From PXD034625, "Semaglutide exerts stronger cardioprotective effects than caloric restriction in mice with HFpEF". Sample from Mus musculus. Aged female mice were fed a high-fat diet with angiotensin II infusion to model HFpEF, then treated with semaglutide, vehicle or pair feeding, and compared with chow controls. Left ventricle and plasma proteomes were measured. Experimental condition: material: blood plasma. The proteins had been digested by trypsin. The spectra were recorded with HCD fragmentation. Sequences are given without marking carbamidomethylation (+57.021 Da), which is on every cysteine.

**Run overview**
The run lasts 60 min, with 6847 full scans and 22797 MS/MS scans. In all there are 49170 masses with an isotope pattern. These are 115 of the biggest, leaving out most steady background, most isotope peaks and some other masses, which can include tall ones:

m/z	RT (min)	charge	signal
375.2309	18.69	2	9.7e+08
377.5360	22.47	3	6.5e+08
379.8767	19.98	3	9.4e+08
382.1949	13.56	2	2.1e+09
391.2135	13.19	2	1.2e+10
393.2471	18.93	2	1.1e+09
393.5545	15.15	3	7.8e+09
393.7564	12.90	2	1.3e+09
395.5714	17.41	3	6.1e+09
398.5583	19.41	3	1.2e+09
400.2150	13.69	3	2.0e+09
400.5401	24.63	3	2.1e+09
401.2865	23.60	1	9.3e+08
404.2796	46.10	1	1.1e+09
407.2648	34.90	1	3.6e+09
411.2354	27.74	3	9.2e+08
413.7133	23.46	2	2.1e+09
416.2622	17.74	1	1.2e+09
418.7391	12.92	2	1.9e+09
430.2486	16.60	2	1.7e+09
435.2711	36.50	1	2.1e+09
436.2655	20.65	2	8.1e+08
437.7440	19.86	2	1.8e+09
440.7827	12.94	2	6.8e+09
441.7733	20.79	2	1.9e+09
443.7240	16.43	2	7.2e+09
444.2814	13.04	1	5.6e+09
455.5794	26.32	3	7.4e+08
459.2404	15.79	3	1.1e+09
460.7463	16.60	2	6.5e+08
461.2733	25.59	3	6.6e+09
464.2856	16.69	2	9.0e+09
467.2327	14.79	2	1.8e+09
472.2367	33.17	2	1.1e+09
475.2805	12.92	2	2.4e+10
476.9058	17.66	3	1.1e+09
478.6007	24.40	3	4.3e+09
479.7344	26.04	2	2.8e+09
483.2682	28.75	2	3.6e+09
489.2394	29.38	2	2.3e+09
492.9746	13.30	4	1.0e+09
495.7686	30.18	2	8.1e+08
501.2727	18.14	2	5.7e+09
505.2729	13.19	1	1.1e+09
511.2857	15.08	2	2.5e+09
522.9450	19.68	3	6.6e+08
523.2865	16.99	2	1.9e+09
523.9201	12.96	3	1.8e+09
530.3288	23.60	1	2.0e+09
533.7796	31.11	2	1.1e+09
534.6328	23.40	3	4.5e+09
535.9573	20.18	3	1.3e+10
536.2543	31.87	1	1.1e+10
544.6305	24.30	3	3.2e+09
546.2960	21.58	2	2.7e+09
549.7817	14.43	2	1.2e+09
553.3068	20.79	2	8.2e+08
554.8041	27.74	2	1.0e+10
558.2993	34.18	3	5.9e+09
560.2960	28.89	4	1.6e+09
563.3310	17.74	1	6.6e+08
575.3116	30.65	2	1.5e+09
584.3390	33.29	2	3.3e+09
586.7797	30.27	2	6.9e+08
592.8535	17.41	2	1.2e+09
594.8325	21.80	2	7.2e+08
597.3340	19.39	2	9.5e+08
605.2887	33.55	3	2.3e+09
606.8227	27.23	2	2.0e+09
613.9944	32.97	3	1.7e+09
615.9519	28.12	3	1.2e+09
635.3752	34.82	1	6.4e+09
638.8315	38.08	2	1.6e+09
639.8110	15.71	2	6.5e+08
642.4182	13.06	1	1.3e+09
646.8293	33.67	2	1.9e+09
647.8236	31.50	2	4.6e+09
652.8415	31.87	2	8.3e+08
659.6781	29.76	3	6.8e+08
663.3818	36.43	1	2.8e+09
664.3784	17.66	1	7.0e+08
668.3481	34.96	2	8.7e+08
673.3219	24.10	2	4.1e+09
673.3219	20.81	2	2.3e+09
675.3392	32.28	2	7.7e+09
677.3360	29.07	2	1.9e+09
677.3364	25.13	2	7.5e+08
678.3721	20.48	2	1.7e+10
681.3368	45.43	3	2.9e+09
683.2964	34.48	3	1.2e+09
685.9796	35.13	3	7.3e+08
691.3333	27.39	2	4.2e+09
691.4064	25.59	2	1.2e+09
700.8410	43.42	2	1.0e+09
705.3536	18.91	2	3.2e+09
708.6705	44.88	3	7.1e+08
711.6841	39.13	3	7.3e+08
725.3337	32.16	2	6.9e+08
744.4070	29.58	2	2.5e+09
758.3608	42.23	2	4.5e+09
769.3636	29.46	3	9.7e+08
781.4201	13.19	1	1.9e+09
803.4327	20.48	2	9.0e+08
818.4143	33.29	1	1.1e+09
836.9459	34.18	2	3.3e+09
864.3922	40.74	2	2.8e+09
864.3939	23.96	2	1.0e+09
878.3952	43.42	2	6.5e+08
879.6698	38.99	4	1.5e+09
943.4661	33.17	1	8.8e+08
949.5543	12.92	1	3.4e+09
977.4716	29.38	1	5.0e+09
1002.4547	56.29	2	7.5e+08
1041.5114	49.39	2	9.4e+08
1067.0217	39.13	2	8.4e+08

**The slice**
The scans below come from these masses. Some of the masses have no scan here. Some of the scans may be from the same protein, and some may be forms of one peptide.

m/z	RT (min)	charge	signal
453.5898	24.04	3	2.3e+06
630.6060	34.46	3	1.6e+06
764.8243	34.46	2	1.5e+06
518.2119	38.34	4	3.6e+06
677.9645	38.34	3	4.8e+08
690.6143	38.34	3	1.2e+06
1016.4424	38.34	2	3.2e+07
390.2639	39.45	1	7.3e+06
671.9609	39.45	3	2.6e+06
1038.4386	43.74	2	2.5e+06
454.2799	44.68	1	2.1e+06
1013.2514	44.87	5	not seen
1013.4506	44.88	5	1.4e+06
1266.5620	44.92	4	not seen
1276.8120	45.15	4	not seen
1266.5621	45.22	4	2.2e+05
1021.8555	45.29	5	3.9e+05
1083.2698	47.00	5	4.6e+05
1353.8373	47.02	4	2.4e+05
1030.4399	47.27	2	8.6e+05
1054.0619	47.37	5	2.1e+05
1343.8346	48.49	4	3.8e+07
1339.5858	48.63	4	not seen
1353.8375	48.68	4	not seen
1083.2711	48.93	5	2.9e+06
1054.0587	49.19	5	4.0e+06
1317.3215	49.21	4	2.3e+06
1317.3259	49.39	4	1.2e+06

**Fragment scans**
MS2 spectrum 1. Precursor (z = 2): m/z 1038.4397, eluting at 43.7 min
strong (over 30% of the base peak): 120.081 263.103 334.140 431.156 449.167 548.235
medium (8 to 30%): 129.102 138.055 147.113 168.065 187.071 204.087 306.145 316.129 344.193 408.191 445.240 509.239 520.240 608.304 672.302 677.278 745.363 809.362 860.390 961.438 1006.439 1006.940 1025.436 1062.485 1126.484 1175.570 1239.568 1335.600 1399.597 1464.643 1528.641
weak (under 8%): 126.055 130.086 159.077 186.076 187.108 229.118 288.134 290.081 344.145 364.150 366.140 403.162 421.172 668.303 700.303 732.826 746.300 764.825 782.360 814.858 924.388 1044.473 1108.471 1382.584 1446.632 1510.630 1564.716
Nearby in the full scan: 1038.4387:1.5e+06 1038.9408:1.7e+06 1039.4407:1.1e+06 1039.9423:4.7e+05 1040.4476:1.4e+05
Fragment ions:
  147.113 y1 +K
  408.191 y4 +GGM(+15.99)
  509.239 y5 +T
  672.302 y6 +Y
  809.362 y7 +H
  924.388 y8 +D
  1025.436 y9 +T
  1126.484 y10 +T
  1239.568 y11 +L
  1399.597 y12 +C
  700.303 y12^2
  1528.641 y13 +E
  764.825 y13^2
  187.071 b2 +(+27.99)-GT
  334.140 b3 +F
  449.167 b4 +D
  548.235 b5 +V
  677.278 b6 +E
  129.102 y1-H2O
  130.086 y1-NH3
  344.193 y4-CH4SO
  445.240 y5-CH4SO
  608.304 y6-CH4SO
  745.363 y7-CH4SO
  860.390 y8-CH4SO
  961.438 y9-CH4SO
  1062.485 y10-CH4SO
  1108.471 y10-H2O
  1175.570 y11-CH4SO
  1335.600 y12-CH4SO
  1382.584 y12-NH3
  668.303 y12-CH4SO^2
  1464.643 y13-CH4SO
  1510.630 y13-H2O
  732.826 y13-CH4SO^2
  316.129 b3-H2O
  431.156 b4-H2O
  159.077 a2
  306.145 a3
  421.172 a4
  520.240 a5
  1006.439 p-CH4SO^2
  229.118 int(VE)
  263.103 int(FD)
  290.081 int(EC)
  344.145 int(DVE)
  364.150 int(TFD)
  403.162 int(ECL)
  120.081 Imm-F
  1006.940 p-CH4SO^2+i
Leading candidate: (+27.99)-GTFDVECLTTDHYTGGM(+15.99)K
Confidence in the match: high, 90%
Competing matches: none in contention
Protein: Ceruloplasmin (Cp, Q61147)

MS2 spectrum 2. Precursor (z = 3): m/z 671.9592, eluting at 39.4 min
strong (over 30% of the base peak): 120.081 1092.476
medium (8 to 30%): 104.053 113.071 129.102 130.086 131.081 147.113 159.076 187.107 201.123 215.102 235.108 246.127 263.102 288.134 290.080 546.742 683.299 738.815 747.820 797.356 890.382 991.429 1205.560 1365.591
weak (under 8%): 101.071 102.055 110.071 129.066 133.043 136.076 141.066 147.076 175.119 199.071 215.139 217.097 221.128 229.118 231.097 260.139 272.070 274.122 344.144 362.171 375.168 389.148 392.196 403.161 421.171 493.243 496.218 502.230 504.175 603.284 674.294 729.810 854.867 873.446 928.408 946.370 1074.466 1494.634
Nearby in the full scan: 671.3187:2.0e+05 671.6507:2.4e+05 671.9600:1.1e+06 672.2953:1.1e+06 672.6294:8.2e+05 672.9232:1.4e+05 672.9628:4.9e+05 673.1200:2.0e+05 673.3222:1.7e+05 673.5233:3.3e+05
Fragment ions:
  147.113 y1 +K
  392.196 y4 +GGM
  493.243 y5 +T
  890.382 y8 +D(-18.01)HY
  991.429 y9 +T
  496.218 y9^2
  1092.476 y10 +T
  546.742 y10^2
  1205.560 y11 +L
  603.284 y11^2
  1365.591 y12 +C
  683.299 y12^2
  1494.634 y13 +E
  747.820 y13^2
  797.356 y14^2 +V
  854.867 y15^2 +D
  928.408 y16^2 +F
  159.076 b2 +GT
  421.171 b4 +FD
  129.102 y1-H2O
  130.086 y1-NH3
  375.168 y4-NH3
  1074.466 y10-H2O
  674.294 y12-H2O^2
  738.815 y13-H2O^2
  141.066 b2-H2O
  288.134 b3-H2O
  403.161 b4-H2O
  502.230 b5-H2O
  131.081 a2
  187.107 int(DV-CO)
  199.071 int(TD(-18.01))
  201.123 int(VE-CO)
  215.102 int(DV)
  215.139 int(LT)
  229.118 int(VE)
  235.108 int(FD-CO)
  246.127 int(CL-CO)
  263.102 int(FD)
  272.070 int(EC-H2O)
  274.122 int(CL)
  290.080 int(EC)
  344.144 int(DVE)
  362.171 int(FDV)
  389.148 int(VEC)
  504.175 int(DVEC)
  102.055 Imm-E
  104.053 Imm-M
  110.071 Imm-H
  120.081 Imm-F
  133.043 Imm-C(cam)
  136.076 Imm-Y
Leading candidate: GTFDVECLTTD(-18.01)HYTGGMK
Confidence in the match: moderate, 80%
Competing matches: none in contention
Protein: Ceruloplasmin (Cp, Q61147), if the peptide is right

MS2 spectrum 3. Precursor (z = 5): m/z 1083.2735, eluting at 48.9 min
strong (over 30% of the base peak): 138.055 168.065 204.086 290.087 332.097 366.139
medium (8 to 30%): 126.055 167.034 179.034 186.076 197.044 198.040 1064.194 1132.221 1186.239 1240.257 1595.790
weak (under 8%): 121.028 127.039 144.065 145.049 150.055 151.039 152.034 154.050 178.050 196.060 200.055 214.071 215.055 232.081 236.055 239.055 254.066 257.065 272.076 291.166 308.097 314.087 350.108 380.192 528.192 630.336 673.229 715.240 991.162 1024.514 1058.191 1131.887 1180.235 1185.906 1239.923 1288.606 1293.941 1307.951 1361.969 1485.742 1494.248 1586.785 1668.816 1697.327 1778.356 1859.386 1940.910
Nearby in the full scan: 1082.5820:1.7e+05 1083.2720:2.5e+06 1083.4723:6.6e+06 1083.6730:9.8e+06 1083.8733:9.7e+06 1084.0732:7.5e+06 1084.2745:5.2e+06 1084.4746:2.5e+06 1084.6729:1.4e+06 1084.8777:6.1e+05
Fragment ions: no assignments
Leading candidate: unknown

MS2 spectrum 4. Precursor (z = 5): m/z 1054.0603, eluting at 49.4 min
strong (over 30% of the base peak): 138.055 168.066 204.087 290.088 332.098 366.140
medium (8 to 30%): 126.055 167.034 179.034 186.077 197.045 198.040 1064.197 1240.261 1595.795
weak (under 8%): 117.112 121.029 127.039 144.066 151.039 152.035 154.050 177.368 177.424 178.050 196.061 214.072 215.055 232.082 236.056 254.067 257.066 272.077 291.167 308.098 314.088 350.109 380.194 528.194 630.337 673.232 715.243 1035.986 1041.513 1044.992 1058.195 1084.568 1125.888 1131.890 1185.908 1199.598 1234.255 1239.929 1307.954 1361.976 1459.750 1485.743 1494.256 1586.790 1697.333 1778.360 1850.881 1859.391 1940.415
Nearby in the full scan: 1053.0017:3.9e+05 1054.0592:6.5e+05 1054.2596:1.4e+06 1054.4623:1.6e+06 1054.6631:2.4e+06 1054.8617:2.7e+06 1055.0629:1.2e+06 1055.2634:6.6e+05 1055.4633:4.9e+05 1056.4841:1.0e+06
Fragment ions:
  291.167 y3 +GSK
  1084.568 y9
  1199.598 y10 +D
  1459.750 y12 +FL
  380.194 b3 +ELH
  630.337 b5 +HL
  138.055 ox HexNAc fragment
  144.066 ox HexNAc fragment
  168.066 ox HexNAc-2H2O
  186.077 ox HexNAc-H2O
  204.087 ox HexNAc
  290.088 ox NeuGc-H2O
  308.098 ox NeuGc
  366.140 ox HexHexNAc
  528.194 ox Hex2HexNAc
  1064.197 Y1^3
  1131.890 Y2^3
  1185.908 Y3^3
  1239.929 Y4^3
  1494.256 Y0^2
  1595.795 Y1^2
  1697.333 Y2^2
  1778.360 Y3^2
  1859.391 Y4^2
  1940.415 Y5^2
  1240.261 Y4^3+i
Leading candidate: ELHHLQEQN(+2277.79)VSNVFLDKEEFFIGSK at M+1
Confidence in the match: high, 90%
Competing matches: none in contention
Protein: Ceruloplasmin (Cp, Q61147)

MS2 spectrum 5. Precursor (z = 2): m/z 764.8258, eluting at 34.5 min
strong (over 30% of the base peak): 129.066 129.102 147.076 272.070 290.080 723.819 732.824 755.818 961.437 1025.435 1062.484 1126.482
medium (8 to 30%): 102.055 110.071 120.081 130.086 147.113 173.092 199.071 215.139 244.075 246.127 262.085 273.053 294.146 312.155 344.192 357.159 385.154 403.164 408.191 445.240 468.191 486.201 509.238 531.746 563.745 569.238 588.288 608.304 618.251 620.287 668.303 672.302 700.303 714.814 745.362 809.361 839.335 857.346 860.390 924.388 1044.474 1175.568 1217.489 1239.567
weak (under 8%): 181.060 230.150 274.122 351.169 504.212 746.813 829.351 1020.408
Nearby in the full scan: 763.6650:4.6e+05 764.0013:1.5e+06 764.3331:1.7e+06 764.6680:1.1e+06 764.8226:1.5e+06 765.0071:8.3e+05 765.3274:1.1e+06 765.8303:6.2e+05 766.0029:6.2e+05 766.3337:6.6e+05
Against scan 1, the neutral mass is about 547.23 Da lighter. Shared peaks include scan 1's y5, y6, y7, y8, y9, y10, y11 and y12^2.
Fragment ions:
  147.113 y1 +K
  294.146 y2 +M(+15.99)
  351.169 y3 +G
  408.191 y4 +G
  509.238 y5 +T
  672.302 y6 +Y
  809.361 y7 +H
  924.388 y8 +D
  1025.435 y9 +T
  1126.482 y10 +T
  563.745 y10^2
  1239.567 y11 +L
  620.287 y11^2
  700.303 y12^2 +C
  290.080 b2 +EC
  403.164 b3 +L
  504.212 b4 +T
  857.346 b7 +TDH
  1020.408 b8 +Y
  618.251 b11^2 +TGG
  129.102 y1-H2O
  130.086 y1-NH3
  230.150 y2-CH4SO
  344.192 y4-CH4SO
  445.240 y5-CH4SO
  608.304 y6-CH4SO
  745.362 y7-CH4SO
  860.390 y8-CH4SO
  961.437 y9-CH4SO
  1062.484 y10-CH4SO
  531.746 y10-CH4SO^2
  1175.568 y11-CH4SO
  588.288 y11-CH4SO^2
  668.303 y12-CH4SO^2
  272.070 b2-H2O
  385.154 b3-H2O
  486.201 b4-H2O
  839.335 b7-H2O
  1217.489 b11-H2O
  102.055 a1
  262.085 a2
  829.351 a7
  732.824 p-CH4SO^2
  755.818 p-H2O^2
  215.139 int(LT)
  246.127 int(CL-CO)
  274.122 int(CL)
  110.071 Imm-H
Leading candidate: ECLTTDHYTGGM(+15.99)K
Confidence in the match: very high, 99%
Competing matches: none in contention
Protein: Ceruloplasmin (Cp, Q61147)

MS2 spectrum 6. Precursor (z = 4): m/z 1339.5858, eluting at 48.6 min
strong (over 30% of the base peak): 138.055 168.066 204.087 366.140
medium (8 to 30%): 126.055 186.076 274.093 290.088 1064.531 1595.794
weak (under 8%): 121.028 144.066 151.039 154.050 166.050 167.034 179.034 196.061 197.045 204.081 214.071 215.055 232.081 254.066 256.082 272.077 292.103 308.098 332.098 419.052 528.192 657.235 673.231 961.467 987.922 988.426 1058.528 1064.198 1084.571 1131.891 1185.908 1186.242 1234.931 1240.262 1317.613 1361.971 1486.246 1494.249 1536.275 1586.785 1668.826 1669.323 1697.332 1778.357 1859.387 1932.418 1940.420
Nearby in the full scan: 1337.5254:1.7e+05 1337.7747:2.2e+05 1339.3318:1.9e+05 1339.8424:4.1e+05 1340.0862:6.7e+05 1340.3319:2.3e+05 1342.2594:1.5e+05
Fragment ions: no assignments
Leading candidate: no peptide assigned

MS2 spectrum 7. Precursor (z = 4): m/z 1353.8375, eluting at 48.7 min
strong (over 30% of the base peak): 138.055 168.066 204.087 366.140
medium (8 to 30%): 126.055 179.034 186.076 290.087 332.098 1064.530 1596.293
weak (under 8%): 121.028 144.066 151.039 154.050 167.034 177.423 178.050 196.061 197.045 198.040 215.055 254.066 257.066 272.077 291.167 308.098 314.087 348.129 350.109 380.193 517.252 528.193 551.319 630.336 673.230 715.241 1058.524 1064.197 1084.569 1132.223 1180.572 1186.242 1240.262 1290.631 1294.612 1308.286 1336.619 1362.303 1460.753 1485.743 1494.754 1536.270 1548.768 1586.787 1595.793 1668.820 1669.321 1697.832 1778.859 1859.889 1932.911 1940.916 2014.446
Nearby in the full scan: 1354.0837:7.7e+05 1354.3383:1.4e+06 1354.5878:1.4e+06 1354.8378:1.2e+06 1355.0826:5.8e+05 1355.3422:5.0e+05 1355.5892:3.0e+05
Fragment ions:
  291.167 y3 +GSK
  551.319 y5 +FI
  1084.569 y9
  380.193 b3 +ELH
  517.252 b4 +H
  630.336 b5 +L
  138.055 ox HexNAc fragment
  144.066 ox HexNAc fragment
  168.066 ox HexNAc-2H2O
  186.076 ox HexNAc-H2O
  204.087 ox HexNAc
  290.087 ox NeuGc-H2O
  308.098 ox NeuGc
  366.140 ox HexHexNAc
  528.193 ox Hex2HexNAc
  1064.197 Y1^3
  1180.572 Y2+Fuc^3
  1595.793 Y1^2
  1668.820 Y1+Fuc^2
  1064.530 Y1^3+i
  1596.293 Y1^2+i
  1669.321 Y1+Fuc^2+i
Leading candidate: ELHHLQEQN(+2423.85)VSNVFLDKEEFFIGSK at M+1
Confidence in the match: high, 90%
Competing matches: none in contention
Protein: Ceruloplasmin (Cp, Q61147)

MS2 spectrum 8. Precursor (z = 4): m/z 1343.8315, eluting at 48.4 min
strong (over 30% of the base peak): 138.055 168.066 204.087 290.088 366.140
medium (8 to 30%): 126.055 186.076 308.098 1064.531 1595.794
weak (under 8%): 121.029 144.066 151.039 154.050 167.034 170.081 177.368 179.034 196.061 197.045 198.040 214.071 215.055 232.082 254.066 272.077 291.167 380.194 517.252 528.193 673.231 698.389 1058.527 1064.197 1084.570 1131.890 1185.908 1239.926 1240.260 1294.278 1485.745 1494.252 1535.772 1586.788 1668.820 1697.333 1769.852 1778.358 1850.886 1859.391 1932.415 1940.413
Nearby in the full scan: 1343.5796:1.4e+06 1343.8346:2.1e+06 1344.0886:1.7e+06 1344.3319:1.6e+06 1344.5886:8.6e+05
Fragment ions:
  291.167 y3 +GSK
  698.389 y6 +FFI
  1084.570 y9 +KEE
  380.194 b3 +ELH
  517.252 b4 +H
  138.055 ox HexNAc fragment
  144.066 ox HexNAc fragment
  168.066 ox HexNAc-2H2O
  186.076 ox HexNAc-H2O
  204.087 ox HexNAc
  290.088 ox NeuGc-H2O
  308.098 ox NeuGc
  366.140 ox HexHexNAc
  528.193 ox Hex2HexNAc
  1064.197 Y1^3
  1131.890 Y2^3
  1185.908 Y3^3
  1239.926 Y4^3
  1494.252 Y0^2
  1595.794 Y1^2
  1668.820 Y1+Fuc^2
  1697.333 Y2^2
  1778.358 Y3^2
  1859.391 Y4^2
  1940.413 Y5^2
  1064.531 Y1^3+i
  1240.260 Y4^3+i
Leading candidate: ELHHLQEQN(+2382.82)VSNVFLDKEEFFIGSK at M+2
Confidence in the match: high, 90%
Competing matches: none in contention
Protein: Ceruloplasmin (Cp, Q61147)

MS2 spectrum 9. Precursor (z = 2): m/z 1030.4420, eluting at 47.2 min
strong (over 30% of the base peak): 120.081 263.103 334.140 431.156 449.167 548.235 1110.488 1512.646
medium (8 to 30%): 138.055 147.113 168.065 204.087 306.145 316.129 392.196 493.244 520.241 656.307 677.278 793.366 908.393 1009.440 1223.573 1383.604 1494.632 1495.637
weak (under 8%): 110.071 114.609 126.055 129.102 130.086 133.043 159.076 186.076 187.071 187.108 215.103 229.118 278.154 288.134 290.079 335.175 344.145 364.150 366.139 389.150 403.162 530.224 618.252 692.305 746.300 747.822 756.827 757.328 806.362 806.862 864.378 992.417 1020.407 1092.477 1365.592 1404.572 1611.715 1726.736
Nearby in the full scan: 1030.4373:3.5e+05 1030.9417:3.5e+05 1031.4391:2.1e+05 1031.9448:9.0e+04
Compared with scan 1, this peptide measures about 16.00 Da lighter. Recurring here: that scan's b2, b3, b4, b5, b6 and y1. Shifted by that mass: scan 1's y4 to 392.196, y5 to 493.244, y6 to 656.307, y7 to 793.366, y8 to 908.393.
Fragment ions:
  147.113 y1 +K
  278.154 y2 +M
  335.175 y3 +G
  392.196 y4 +G
  493.244 y5 +T
  656.307 y6 +Y
  793.366 y7 +H
  908.393 y8 +D
  1009.440 y9 +T
  1110.488 y10 +T
  1223.573 y11 +L
  1383.604 y12 +C
  692.305 y12^2
  1512.646 y13 +E
  756.827 y13^2
  1611.715 y14 +V
  806.362 y14^2
  1726.736 y15 +D
  187.071 b2 +(+27.99)-GT
  334.140 b3 +F
  449.167 b4 +D
  548.235 b5 +V
  677.278 b6 +E
  1404.572 b12
  129.102 y1-H2O
  130.086 y1-NH3
  992.417 y9-NH3
  1092.477 y10-H2O
  1365.592 y12-H2O
  1494.632 y13-H2O
  747.822 y13-H2O^2
  316.129 b3-H2O
  431.156 b4-H2O
  530.224 b5-H2O
  159.076 a2
  306.145 a3
  520.241 a5
  187.108 int(DV-CO)
  215.103 int(DV)
  229.118 int(VE)
  263.103 int(FD)
  290.079 int(EC)
  344.145 int(DVE)
  364.150 int(TFD)
  389.150 int(VEC)
  403.162 int(ECL)
  110.071 Imm-H
  120.081 Imm-F
  133.043 Imm-C(cam)
  757.328 y13^2+i
  806.862 y14^2+i
  1495.637 y13-H2O+i
Leading candidate: (+27.99)-GTFDVECLTTDHYTGGMK
Confidence in the match: high, 85%
Competing matches: none in contention
Protein: Ceruloplasmin (Cp, Q61147)

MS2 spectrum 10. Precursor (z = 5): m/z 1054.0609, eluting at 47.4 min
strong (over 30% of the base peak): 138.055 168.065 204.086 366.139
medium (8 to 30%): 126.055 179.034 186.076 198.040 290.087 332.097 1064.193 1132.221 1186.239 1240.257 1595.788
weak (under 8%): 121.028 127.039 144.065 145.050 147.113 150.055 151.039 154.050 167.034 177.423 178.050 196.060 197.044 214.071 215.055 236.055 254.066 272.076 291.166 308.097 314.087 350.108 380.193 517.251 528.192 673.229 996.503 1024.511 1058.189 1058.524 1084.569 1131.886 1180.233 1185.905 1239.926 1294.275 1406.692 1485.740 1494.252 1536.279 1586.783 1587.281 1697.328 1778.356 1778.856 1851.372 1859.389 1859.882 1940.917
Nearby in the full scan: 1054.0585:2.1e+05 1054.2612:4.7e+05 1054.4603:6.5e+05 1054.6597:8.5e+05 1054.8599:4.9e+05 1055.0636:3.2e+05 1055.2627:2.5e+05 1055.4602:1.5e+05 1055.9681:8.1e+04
Fragment ions:
  147.113 y1 +K
  291.166 y3 +GS
  1084.569 y9
  380.193 b3 +ELH
  517.251 b4 +H
  138.055 ox HexNAc fragment
  144.065 ox HexNAc fragment
  168.065 ox HexNAc-2H2O
  186.076 ox HexNAc-H2O
  204.086 ox HexNAc
  290.087 ox NeuGc-H2O
  308.097 ox NeuGc
  366.139 ox HexHexNAc
  528.192 ox Hex2HexNAc
  996.503 Y0^3
  1064.193 Y1^3
  1131.886 Y2^3
  1185.905 Y3^3
  1239.926 Y4^3
  1494.252 Y0^2
  1595.788 Y1^2
  1697.328 Y2^2
  1778.356 Y3^2
  1859.389 Y4^2
  1132.221 Y2^3+i
  1186.239 Y3^3+i
  1240.257 Y4^3+i
  1778.856 Y3^2+i
  1859.882 Y4^2+i
Leading candidate: ELHHLQEQN(+2277.79)VSNVFLDKEEFFIGSK at M+1
Confidence in the match: high, 90%
Competing matches: none in contention
Protein: Ceruloplasmin (Cp, Q61147)

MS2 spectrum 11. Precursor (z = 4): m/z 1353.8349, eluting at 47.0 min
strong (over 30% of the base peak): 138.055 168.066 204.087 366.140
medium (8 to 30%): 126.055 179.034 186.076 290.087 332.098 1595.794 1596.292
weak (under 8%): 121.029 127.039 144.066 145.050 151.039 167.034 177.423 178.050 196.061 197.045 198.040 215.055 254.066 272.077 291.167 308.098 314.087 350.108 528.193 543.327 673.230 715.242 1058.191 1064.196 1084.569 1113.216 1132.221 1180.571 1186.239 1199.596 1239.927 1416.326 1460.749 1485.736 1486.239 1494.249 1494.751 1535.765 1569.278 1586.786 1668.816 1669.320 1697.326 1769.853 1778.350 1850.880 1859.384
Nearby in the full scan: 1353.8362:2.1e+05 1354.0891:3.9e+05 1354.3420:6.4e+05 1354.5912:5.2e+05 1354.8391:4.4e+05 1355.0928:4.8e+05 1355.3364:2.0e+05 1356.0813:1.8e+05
Fragment ions: no assignments
Leading candidate: no confident match

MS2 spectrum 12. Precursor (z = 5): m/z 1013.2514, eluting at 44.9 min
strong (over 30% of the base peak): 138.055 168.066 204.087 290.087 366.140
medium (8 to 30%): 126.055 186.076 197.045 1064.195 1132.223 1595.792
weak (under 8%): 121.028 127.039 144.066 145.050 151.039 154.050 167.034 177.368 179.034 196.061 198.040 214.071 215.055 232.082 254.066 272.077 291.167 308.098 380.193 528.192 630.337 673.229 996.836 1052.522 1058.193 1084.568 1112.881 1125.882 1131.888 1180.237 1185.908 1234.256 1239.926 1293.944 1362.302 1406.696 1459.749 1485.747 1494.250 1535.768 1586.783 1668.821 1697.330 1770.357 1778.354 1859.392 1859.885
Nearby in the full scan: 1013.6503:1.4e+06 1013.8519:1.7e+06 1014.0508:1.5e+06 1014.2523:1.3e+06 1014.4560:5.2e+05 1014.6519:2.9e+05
Fragment ions:
  291.167 y3 +GSK
  1084.568 y9
  1459.749 y12 +FLD
  380.193 b3 +ELH
  630.337 b5 +HL
  138.055 ox HexNAc fragment
  144.066 ox HexNAc fragment
  168.066 ox HexNAc-2H2O
  186.076 ox HexNAc-H2O
  204.087 ox HexNAc
  290.087 ox NeuGc-H2O
  308.098 ox NeuGc
  366.140 ox HexHexNAc
  528.192 ox Hex2HexNAc
  1064.195 Y1^3
  1131.888 Y2^3
  1185.908 Y3^3
  1239.926 Y4^3
  1293.944 Y5^3
  1494.250 Y0^2
  1595.792 Y1^2
  1697.330 Y2^2
  1778.354 Y3^2
  1859.392 Y4^2
  1132.223 Y2^3+i
  1859.885 Y4^2+i
Leading candidate: ELHHLQEQNVSNVFLDKEEFFIGSK with an N-glycan of about 2075 Da, composition not settled
Confidence in the match: high, 90%
Competing matches: none in contention
Protein: Ceruloplasmin (Cp, Q61147)

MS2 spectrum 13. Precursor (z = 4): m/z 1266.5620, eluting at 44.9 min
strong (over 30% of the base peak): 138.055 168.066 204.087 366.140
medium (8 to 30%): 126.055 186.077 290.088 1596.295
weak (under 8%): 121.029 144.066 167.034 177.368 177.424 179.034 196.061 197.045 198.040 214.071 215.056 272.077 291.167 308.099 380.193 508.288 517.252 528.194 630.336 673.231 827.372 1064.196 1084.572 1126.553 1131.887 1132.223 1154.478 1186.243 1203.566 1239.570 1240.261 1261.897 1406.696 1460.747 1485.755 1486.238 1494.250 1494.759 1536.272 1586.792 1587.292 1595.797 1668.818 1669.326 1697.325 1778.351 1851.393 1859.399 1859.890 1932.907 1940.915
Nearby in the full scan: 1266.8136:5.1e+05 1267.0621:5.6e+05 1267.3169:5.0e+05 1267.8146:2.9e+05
Fragment ions:
  291.167 y3 +GSK
  1084.572 y9
  380.193 b3 +ELH
  517.252 b4 +H
  630.336 b5 +L
  138.055 ox HexNAc fragment
  144.066 ox HexNAc fragment
  168.066 ox HexNAc-2H2O
  186.077 ox HexNAc-H2O
  204.087 ox HexNAc
  290.088 ox NeuGc-H2O
  308.099 ox NeuGc
  366.140 ox HexHexNAc
  528.194 ox Hex2HexNAc
  1064.196 Y1^3
  1131.887 Y2^3
  1494.250 Y0^2
  1595.797 Y1^2
  1668.818 Y1+Fuc^2
  1697.325 Y2^2
  1778.351 Y3^2
  1859.399 Y4^2
  1132.223 Y2^3+i
  1494.759 Y0^2+i
  1859.890 Y4^2+i
Leading candidate: ELHHLQEQN(+2075.73)VSNVFLDKEEFFIGSK
Confidence in the match: high, 90%
Competing matches: none in contention
Protein: Ceruloplasmin (Cp, Q61147)

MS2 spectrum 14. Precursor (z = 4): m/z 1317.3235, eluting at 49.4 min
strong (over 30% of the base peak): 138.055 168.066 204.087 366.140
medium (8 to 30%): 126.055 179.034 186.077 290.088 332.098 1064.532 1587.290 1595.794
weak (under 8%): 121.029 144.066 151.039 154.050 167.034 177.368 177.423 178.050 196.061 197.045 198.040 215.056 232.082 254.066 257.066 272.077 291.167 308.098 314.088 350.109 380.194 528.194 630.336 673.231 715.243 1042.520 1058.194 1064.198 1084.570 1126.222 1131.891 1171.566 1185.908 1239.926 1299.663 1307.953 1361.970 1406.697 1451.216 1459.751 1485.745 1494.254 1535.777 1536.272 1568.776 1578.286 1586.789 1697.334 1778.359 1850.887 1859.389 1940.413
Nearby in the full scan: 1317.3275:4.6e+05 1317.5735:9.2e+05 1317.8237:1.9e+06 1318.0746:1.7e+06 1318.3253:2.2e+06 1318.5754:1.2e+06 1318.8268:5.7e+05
Fragment ions:
  291.167 y3 +GSK
  1084.570 y9
  1459.751 y12 +FLD
  380.194 b3 +ELH
  630.336 b5 +HL
  1042.520 y18-NH3^2
  138.055 ox HexNAc fragment
  144.066 ox HexNAc fragment
  168.066 ox HexNAc-2H2O
  186.077 ox HexNAc-H2O
  204.087 ox HexNAc
  290.088 ox NeuGc-H2O
  308.098 ox NeuGc
  366.140 ox HexHexNAc
  528.194 ox Hex2HexNAc
  1064.198 Y1^3
  1131.891 Y2^3
  1185.908 Y3^3
  1239.926 Y4^3
  1494.254 Y0^2
  1595.794 Y1^2
  1697.334 Y2^2
  1778.359 Y3^2
  1859.389 Y4^2
  1940.413 Y5^2
  1064.532 Y1^3+i
Leading candidate: ELHHLQEQN(+2277.79)VSNVFLDKEEFFIGSK at M+1
Confidence in the match: high, 90%
Competing matches: none in contention
Protein: Ceruloplasmin (Cp, Q61147)

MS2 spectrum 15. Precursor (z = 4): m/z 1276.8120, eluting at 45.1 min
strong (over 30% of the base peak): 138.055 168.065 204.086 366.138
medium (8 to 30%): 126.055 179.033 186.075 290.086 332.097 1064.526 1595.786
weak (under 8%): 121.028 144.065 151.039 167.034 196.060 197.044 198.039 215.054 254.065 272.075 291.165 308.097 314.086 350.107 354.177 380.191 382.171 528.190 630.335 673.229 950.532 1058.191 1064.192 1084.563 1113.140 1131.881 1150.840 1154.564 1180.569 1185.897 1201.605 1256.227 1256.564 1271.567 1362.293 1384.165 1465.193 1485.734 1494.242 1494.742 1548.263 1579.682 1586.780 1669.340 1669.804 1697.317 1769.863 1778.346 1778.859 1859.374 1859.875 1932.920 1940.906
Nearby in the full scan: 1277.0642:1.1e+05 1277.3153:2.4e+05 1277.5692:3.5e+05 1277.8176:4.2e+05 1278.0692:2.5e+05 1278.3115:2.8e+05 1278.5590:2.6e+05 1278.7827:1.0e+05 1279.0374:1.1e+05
Fragment ions: no assignments
Leading candidate: unknown

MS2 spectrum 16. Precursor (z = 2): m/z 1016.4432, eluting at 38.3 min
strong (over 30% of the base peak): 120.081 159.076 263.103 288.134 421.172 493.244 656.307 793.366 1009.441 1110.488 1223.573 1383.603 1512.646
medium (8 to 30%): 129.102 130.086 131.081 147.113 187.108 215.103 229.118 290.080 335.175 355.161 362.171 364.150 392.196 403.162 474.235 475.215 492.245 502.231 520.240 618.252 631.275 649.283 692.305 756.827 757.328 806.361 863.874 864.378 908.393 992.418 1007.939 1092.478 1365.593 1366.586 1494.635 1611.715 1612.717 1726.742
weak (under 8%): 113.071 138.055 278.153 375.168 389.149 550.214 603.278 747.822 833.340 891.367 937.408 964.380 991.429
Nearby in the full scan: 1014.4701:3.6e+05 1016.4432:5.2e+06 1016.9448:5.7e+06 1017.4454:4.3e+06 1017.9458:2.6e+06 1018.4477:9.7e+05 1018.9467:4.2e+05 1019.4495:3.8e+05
Against scan 9, this peptide measures about 28.00 Da lighter. Recurring here: scan 9's y11, y12, y12^2, y13, y13^2, y14, y14^2 and y15. Shifted by that mass: scan 9's b2 to 159.076, b4 to 421.172, b5 to 520.240, b6 to 649.283.
Fragment ions:
  147.113 y1 +K
  278.153 y2 +M
  335.175 y3 +G
  392.196 y4 +G
  493.244 y5 +T
  656.307 y6 +Y
  793.366 y7 +H
  908.393 y8 +D
  1009.441 y9 +T
  1110.488 y10 +T
  1223.573 y11 +L
  1383.603 y12 +C
  692.305 y12^2
  1512.646 y13 +E
  756.827 y13^2
  1611.715 y14 +V
  806.361 y14^2
  1726.742 y15 +D
  863.874 y15^2
  937.408 y16^2 +F
  159.076 b2 +GT
  421.172 b4 +FD
  520.240 b5 +V
  649.283 b6 +E
  129.102 y1-H2O
  130.086 y1-NH3
  375.168 y4-NH3
  891.367 y8-NH3
  991.429 y9-H2O
  992.418 y9-NH3
  1092.478 y10-H2O
  1365.593 y12-H2O
  1366.586 y12-NH3
  1494.635 y13-H2O
  747.822 y13-H2O^2
  288.134 b3-H2O
  403.162 b4-H2O
  502.231 b5-H2O
  631.275 b6-H2O
  131.081 a2
  492.245 a5
  1007.939 p-NH3^2
  187.108 int(DV-CO)
  215.103 int(DV)
  229.118 int(VE)
  263.103 int(FD)
  290.080 int(EC)
  362.171 int(FDV)
  364.150 int(TFD)
  389.149 int(VEC)
  120.081 Imm-F
  757.328 y13^2+i
  864.378 y15^2+i
  1612.717 y14+i
Leading candidate: GTFDVECLTTDHYTGGMK
Confidence in the match: very high, 99%
Competing matches: none in contention
Protein: Ceruloplasmin (Cp, Q61147)

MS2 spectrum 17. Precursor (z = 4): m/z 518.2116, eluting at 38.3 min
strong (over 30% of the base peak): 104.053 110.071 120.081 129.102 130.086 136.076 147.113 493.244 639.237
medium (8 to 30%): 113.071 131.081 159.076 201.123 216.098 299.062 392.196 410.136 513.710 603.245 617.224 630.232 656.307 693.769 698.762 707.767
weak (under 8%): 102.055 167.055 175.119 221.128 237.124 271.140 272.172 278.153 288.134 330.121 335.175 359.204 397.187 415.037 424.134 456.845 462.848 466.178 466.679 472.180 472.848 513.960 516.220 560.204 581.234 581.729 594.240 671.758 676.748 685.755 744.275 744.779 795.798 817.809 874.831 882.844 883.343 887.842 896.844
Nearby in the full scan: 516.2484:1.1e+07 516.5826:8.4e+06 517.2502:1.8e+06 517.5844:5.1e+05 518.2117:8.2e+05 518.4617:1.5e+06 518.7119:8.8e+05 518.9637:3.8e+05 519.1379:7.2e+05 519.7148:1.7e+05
Relative to scan 16, the neutral mass is about 37.95 Da heavier. Shared peaks include that scan's b2, y1, y2, y3, y4, y5 and y6. Moved by the same mass, divided by the ion's charge: that scan's y15^2 to 882.844.
Fragment ions:
  147.113 y1 +K
  278.153 y2 +M
  335.175 y3 +G
  392.196 y4 +G
  493.244 y5 +T
  656.307 y6 +Y
  397.187 y7^2 +H
  882.844 y15^2
  159.076 b2 +GT
  707.767 b12^2
  896.844 b16^2
  129.102 y1-H2O
  130.086 y1-NH3
  288.134 b3-H2O
  698.762 b12-H2O^2
  887.842 b16-H2O^2
  131.081 a2
  513.710 p-H2O^4
  513.960 p-NH3^4
  216.098 int(TGG)
  104.053 Imm-M
  110.071 Imm-H
  120.081 Imm-F
  136.076 Imm-Y
  883.343 y15^2+i
Leading candidate: GTFDVECLTTDHYTGGMK, carrying a calcium ion in place of two protons (+37.947 Da) at an undetermined site
Confidence in the match: high, 90%
Competing matches: none in contention
Protein: Ceruloplasmin (Cp, Q61147)

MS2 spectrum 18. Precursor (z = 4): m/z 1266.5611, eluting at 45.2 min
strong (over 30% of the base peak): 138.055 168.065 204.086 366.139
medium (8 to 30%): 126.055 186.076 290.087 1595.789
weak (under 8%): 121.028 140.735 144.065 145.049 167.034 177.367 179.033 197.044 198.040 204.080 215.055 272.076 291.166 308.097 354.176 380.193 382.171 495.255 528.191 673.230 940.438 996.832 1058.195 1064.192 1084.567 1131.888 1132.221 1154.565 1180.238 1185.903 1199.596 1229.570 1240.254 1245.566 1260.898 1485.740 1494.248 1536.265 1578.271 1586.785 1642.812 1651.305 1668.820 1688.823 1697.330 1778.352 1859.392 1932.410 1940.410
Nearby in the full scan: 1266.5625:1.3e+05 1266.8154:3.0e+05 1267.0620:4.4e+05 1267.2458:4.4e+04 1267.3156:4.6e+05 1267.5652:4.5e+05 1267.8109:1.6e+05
Fragment ions: no assignments
Leading candidate: unassigned

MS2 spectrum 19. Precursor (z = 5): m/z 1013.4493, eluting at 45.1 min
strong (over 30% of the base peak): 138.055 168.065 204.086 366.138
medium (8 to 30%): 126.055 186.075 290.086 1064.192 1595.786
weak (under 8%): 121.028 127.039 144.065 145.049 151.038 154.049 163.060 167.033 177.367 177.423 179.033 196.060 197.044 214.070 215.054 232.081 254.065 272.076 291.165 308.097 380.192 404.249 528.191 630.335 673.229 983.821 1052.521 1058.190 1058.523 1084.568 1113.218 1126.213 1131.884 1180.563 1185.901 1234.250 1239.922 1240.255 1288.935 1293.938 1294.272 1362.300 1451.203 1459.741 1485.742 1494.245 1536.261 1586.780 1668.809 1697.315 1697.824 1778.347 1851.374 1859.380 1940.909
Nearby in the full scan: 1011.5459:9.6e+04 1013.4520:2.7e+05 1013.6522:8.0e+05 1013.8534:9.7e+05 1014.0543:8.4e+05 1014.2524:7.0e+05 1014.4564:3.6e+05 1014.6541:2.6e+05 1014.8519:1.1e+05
Fragment ions:
  291.165 y3 +GSK
  404.249 y4 +I
  1084.568 y9
  1459.741 y12 +FLD
  380.192 b3 +ELH
  630.335 b5 +HL
  138.055 ox HexNAc fragment
  144.065 ox HexNAc fragment
  168.065 ox HexNAc-2H2O
  186.075 ox HexNAc-H2O
  204.086 ox HexNAc
  290.086 ox NeuGc-H2O
  308.097 ox NeuGc
  366.138 ox HexHexNAc
  528.191 ox Hex2HexNAc
  1064.192 Y1^3
  1131.884 Y2^3
  1180.563 Y2+Fuc^3
  1185.901 Y3^3
  1239.922 Y4^3
  1293.938 Y5^3
  1494.245 Y0^2
  1595.786 Y1^2
  1668.809 Y1+Fuc^2
  1697.315 Y2^2
  1778.347 Y3^2
  1859.380 Y4^2
  1240.255 Y4^3+i
  1294.272 Y5^3+i
  1697.824 Y2^2+i
Leading candidate: ELHHLQEQN(+2075.73)VSNVFLDKEEFFIGSK
Confidence in the match: high, 90%
Competing matches: none in contention
Protein: Ceruloplasmin (Cp, Q61147)

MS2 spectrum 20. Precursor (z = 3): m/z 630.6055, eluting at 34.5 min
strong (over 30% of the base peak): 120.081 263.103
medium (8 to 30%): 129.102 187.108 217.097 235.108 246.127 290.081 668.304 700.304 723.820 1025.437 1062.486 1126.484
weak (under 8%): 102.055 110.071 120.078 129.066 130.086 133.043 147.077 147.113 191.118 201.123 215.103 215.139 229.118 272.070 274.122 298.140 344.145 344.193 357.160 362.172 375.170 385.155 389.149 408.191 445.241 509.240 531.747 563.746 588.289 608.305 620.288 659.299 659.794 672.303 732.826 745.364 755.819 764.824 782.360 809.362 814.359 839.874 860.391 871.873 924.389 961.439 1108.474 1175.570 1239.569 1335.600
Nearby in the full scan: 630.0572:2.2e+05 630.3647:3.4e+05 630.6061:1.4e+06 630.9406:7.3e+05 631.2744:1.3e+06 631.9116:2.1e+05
Against scan 5, this peptide measures about 361.16 Da heavier. The two peak together, so the shorter may have broken off the longer in the ion source. Shared peaks include scan 5's y7, y8, y9, y10, y10^2, y11, y11^2 and y12^2.
Fragment ions:
  147.113 y1 +K
  408.191 y4 +GGM(+15.99)
  509.240 y5 +T
  672.303 y6 +Y
  809.362 y7 +H
  924.389 y8 +D
  1025.437 y9 +T
  1126.484 y10 +T
  563.746 y10^2
  1239.569 y11 +L
  620.288 y11^2
  700.304 y12^2 +C
  764.824 y13^2 +E
  814.359 y14^2 +V
  871.873 y15^2 +D
  263.103 b2 +FD
  362.172 b3 +V
  129.102 y1-H2O
  130.086 y1-NH3
  344.193 y4-CH4SO
  445.241 y5-CH4SO
  608.305 y6-CH4SO
  745.364 y7-CH4SO
  860.391 y8-CH4SO
  961.439 y9-CH4SO
  1062.486 y10-CH4SO
  1108.474 y10-H2O
  531.747 y10-CH4SO^2
  1175.570 y11-CH4SO
  588.289 y11-CH4SO^2
  1335.600 y12-CH4SO
  668.304 y12-CH4SO^2
  732.826 y13-CH4SO^2
  755.819 y13-H2O^2
  782.360 y14-CH4SO^2
  839.874 y15-CH4SO^2
  235.108 a2
  187.108 int(DV-CO)
  201.123 int(VE-CO)
  215.103 int(DV)
  215.139 int(LT)
  229.118 int(VE)
  246.127 int(CL-CO)
  272.070 int(EC-H2O)
  274.122 int(CL)
  290.081 int(EC)
  344.145 int(DVE)
  357.160 int(CLT-H2O)
  375.170 int(CLT)
  389.149 int(VEC)
  102.055 Imm-E
  110.071 Imm-H
  120.081 Imm-F
  133.043 Imm-C(cam)
Leading candidate: FDVECLTTDHYTGGM(+15.99)K
Confidence in the match: very high, 99%
Competing matches: none in contention
Protein: Ceruloplasmin (Cp, Q61147)

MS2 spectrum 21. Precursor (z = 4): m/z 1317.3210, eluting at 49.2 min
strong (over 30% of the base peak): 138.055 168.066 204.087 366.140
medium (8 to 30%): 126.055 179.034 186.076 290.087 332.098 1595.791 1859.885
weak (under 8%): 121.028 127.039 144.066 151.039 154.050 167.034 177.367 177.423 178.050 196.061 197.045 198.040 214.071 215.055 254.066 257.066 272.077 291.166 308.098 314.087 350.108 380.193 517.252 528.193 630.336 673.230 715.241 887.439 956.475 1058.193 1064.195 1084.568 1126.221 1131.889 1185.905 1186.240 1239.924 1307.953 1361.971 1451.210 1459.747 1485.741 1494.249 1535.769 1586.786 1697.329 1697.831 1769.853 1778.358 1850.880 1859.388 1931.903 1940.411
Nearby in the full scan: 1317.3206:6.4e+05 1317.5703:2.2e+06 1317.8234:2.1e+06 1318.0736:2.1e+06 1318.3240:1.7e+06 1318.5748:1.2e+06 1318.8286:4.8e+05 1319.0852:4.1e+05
Fragment ions:
  291.166 y3 +GSK
  956.475 y8
  1084.568 y9 +K
  1459.747 y12 +FLD
  380.193 b3 +ELH
  517.252 b4 +H
  630.336 b5 +L
  887.439 b7 +QE
  138.055 ox HexNAc fragment
  144.066 ox HexNAc fragment
  168.066 ox HexNAc-2H2O
  186.076 ox HexNAc-H2O
  204.087 ox HexNAc
  290.087 ox NeuGc-H2O
  308.098 ox NeuGc
  366.140 ox HexHexNAc
  528.193 ox Hex2HexNAc
  1064.195 Y1^3
  1131.889 Y2^3
  1185.905 Y3^3
  1239.924 Y4^3
  1494.249 Y0^2
  1595.791 Y1^2
  1697.329 Y2^2
  1778.358 Y3^2
  1859.388 Y4^2
  1940.411 Y5^2
  1186.240 Y3^3+i
  1697.831 Y2^2+i
  1859.885 Y4^2+i
Leading candidate: ELHHLQEQN(+2277.79)VSNVFLDKEEFFIGSK at M+1
Confidence in the match: high, 90%
Competing matches: none in contention
Protein: Ceruloplasmin (Cp, Q61147)

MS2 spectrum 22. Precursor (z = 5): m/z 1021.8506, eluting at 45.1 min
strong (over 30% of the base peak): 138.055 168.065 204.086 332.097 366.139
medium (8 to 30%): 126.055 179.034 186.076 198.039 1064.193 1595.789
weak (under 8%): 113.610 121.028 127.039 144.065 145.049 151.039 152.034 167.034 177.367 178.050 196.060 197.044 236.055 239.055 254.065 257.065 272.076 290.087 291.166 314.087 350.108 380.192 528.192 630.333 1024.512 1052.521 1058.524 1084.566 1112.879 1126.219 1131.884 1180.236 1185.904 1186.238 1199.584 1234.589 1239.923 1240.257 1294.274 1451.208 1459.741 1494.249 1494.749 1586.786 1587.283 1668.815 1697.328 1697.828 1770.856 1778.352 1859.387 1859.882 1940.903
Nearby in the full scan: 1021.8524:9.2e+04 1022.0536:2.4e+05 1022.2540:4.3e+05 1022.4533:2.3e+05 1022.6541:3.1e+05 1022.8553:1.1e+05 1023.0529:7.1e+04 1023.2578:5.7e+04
Fragment ions:
  291.166 y3 +GSK
  1084.566 y9
  1199.584 y10 +D
  1459.741 y12 +FL
  380.192 b3 +ELH
  630.333 b5 +HL
  138.055 ox HexNAc fragment
  144.065 ox HexNAc fragment
  168.065 ox HexNAc-2H2O
  186.076 ox HexNAc-H2O
  204.086 ox HexNAc
  366.139 ox HexHexNAc
  528.192 ox Hex2HexNAc
  1064.193 Y1^3
  1112.879 Y1+Fuc^3
  1131.884 Y2^3
  1185.904 Y3^3
  1239.923 Y4^3
  1494.249 Y0^2
  1595.789 Y1^2
  1668.815 Y1+Fuc^2
  1697.328 Y2^2
  1778.352 Y3^2
  1859.387 Y4^2
  1186.238 Y3^3+i
  1240.257 Y4^3+i
  1494.749 Y0^2+i
  1697.828 Y2^2+i
  1859.882 Y4^2+i
Leading candidate: ELHHLQEQNVSNVFLDKEEFFIGSK, glycosylated (about 2118 Da of glycan, composition uncertain)
Confidence in the match: high, 90%
Competing matches: none in contention
Protein: Ceruloplasmin (Cp, Q61147)

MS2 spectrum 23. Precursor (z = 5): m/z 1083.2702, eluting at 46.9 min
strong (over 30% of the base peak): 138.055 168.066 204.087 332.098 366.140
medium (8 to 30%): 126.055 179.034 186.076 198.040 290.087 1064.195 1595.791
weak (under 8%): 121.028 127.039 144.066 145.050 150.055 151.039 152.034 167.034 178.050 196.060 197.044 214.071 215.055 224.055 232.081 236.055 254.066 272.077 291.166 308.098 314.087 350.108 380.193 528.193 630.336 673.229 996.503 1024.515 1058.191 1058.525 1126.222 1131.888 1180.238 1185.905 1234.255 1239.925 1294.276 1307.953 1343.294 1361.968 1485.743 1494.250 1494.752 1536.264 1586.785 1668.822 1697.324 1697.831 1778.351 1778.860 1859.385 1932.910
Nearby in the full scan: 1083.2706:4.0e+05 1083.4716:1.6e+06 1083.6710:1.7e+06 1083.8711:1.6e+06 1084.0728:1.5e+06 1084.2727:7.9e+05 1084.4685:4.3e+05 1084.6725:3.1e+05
Fragment ions: no assignments
Leading candidate: no peptide assigned

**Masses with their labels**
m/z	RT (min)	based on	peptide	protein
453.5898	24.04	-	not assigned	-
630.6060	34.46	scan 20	FDVECLTTDHYTGGM(+15.99)K	Cp
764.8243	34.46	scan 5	ECLTTDHYTGGM(+15.99)K	Cp
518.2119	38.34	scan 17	GTFDVECLTTDHYTGGMK with a calcium ion in place of two protons (+37.947 Da) (unlocalised)	Cp
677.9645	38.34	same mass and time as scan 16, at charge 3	GTFDVECLTTDHYTGGMK	Cp
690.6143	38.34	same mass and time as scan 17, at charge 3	GTFDVECLTTDHYTGGMK, carrying a calcium ion in place of two protons (+37.947 Da) at an undetermined site	Cp
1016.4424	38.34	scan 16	GTFDVECLTTDHYTGGMK	Cp
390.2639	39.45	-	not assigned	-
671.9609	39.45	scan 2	GTFDVECLTTD(-18.01)HYTGGMK (uncertain)	Cp, if the peptide is right
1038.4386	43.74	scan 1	(+27.99)-GTFDVECLTTDHYTGGM(+15.99)K	Cp
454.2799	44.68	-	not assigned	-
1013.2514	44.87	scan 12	ELHHLQEQNVSNVFLDKEEFFIGSK with an N-glycan of about 2075 Da, composition not settled	Cp
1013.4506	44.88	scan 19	ELHHLQEQN(+2075.73)VSNVFLDKEEFFIGSK	Cp
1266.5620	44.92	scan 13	ELHHLQEQN(+2075.73)VSNVFLDKEEFFIGSK	Cp
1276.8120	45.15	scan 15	not assigned	-
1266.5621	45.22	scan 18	not assigned	-
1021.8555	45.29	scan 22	ELHHLQEQNVSNVFLDKEEFFIGSK carrying about 2118 Da of N-glycan of unsettled composition	Cp
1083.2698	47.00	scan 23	not assigned	-
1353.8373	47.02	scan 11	not assigned	-
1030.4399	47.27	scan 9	(+27.99)-GTFDVECLTTDHYTGGMK	Cp
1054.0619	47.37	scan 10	ELHHLQEQN(+2277.79)VSNVFLDKEEFFIGSK at M+1	Cp
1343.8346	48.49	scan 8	ELHHLQEQN(+2382.82)VSNVFLDKEEFFIGSK at M+2	Cp
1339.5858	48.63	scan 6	not assigned	-
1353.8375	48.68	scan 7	ELHHLQEQN(+2423.85)VSNVFLDKEEFFIGSK at M+1	Cp
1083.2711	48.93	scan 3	not assigned	-
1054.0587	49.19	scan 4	ELHHLQEQN(+2277.79)VSNVFLDKEEFFIGSK at M+1	Cp
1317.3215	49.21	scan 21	ELHHLQEQN(+2277.79)VSNVFLDKEEFFIGSK at M+1	Cp
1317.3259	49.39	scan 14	ELHHLQEQN(+2277.79)VSNVFLDKEEFFIGSK at M+1	Cp

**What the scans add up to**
- Scans 1, 4, 5, 7, 8, 9, 10, 12, 13, 14, 16, 17, 19, 20, 21 and 22: 4 peptides of Ceruloplasmin (Cp, Q61147). These scans cover residues 688-705 and 749-773 of its 1061 residues. Scan 2 may belong here too.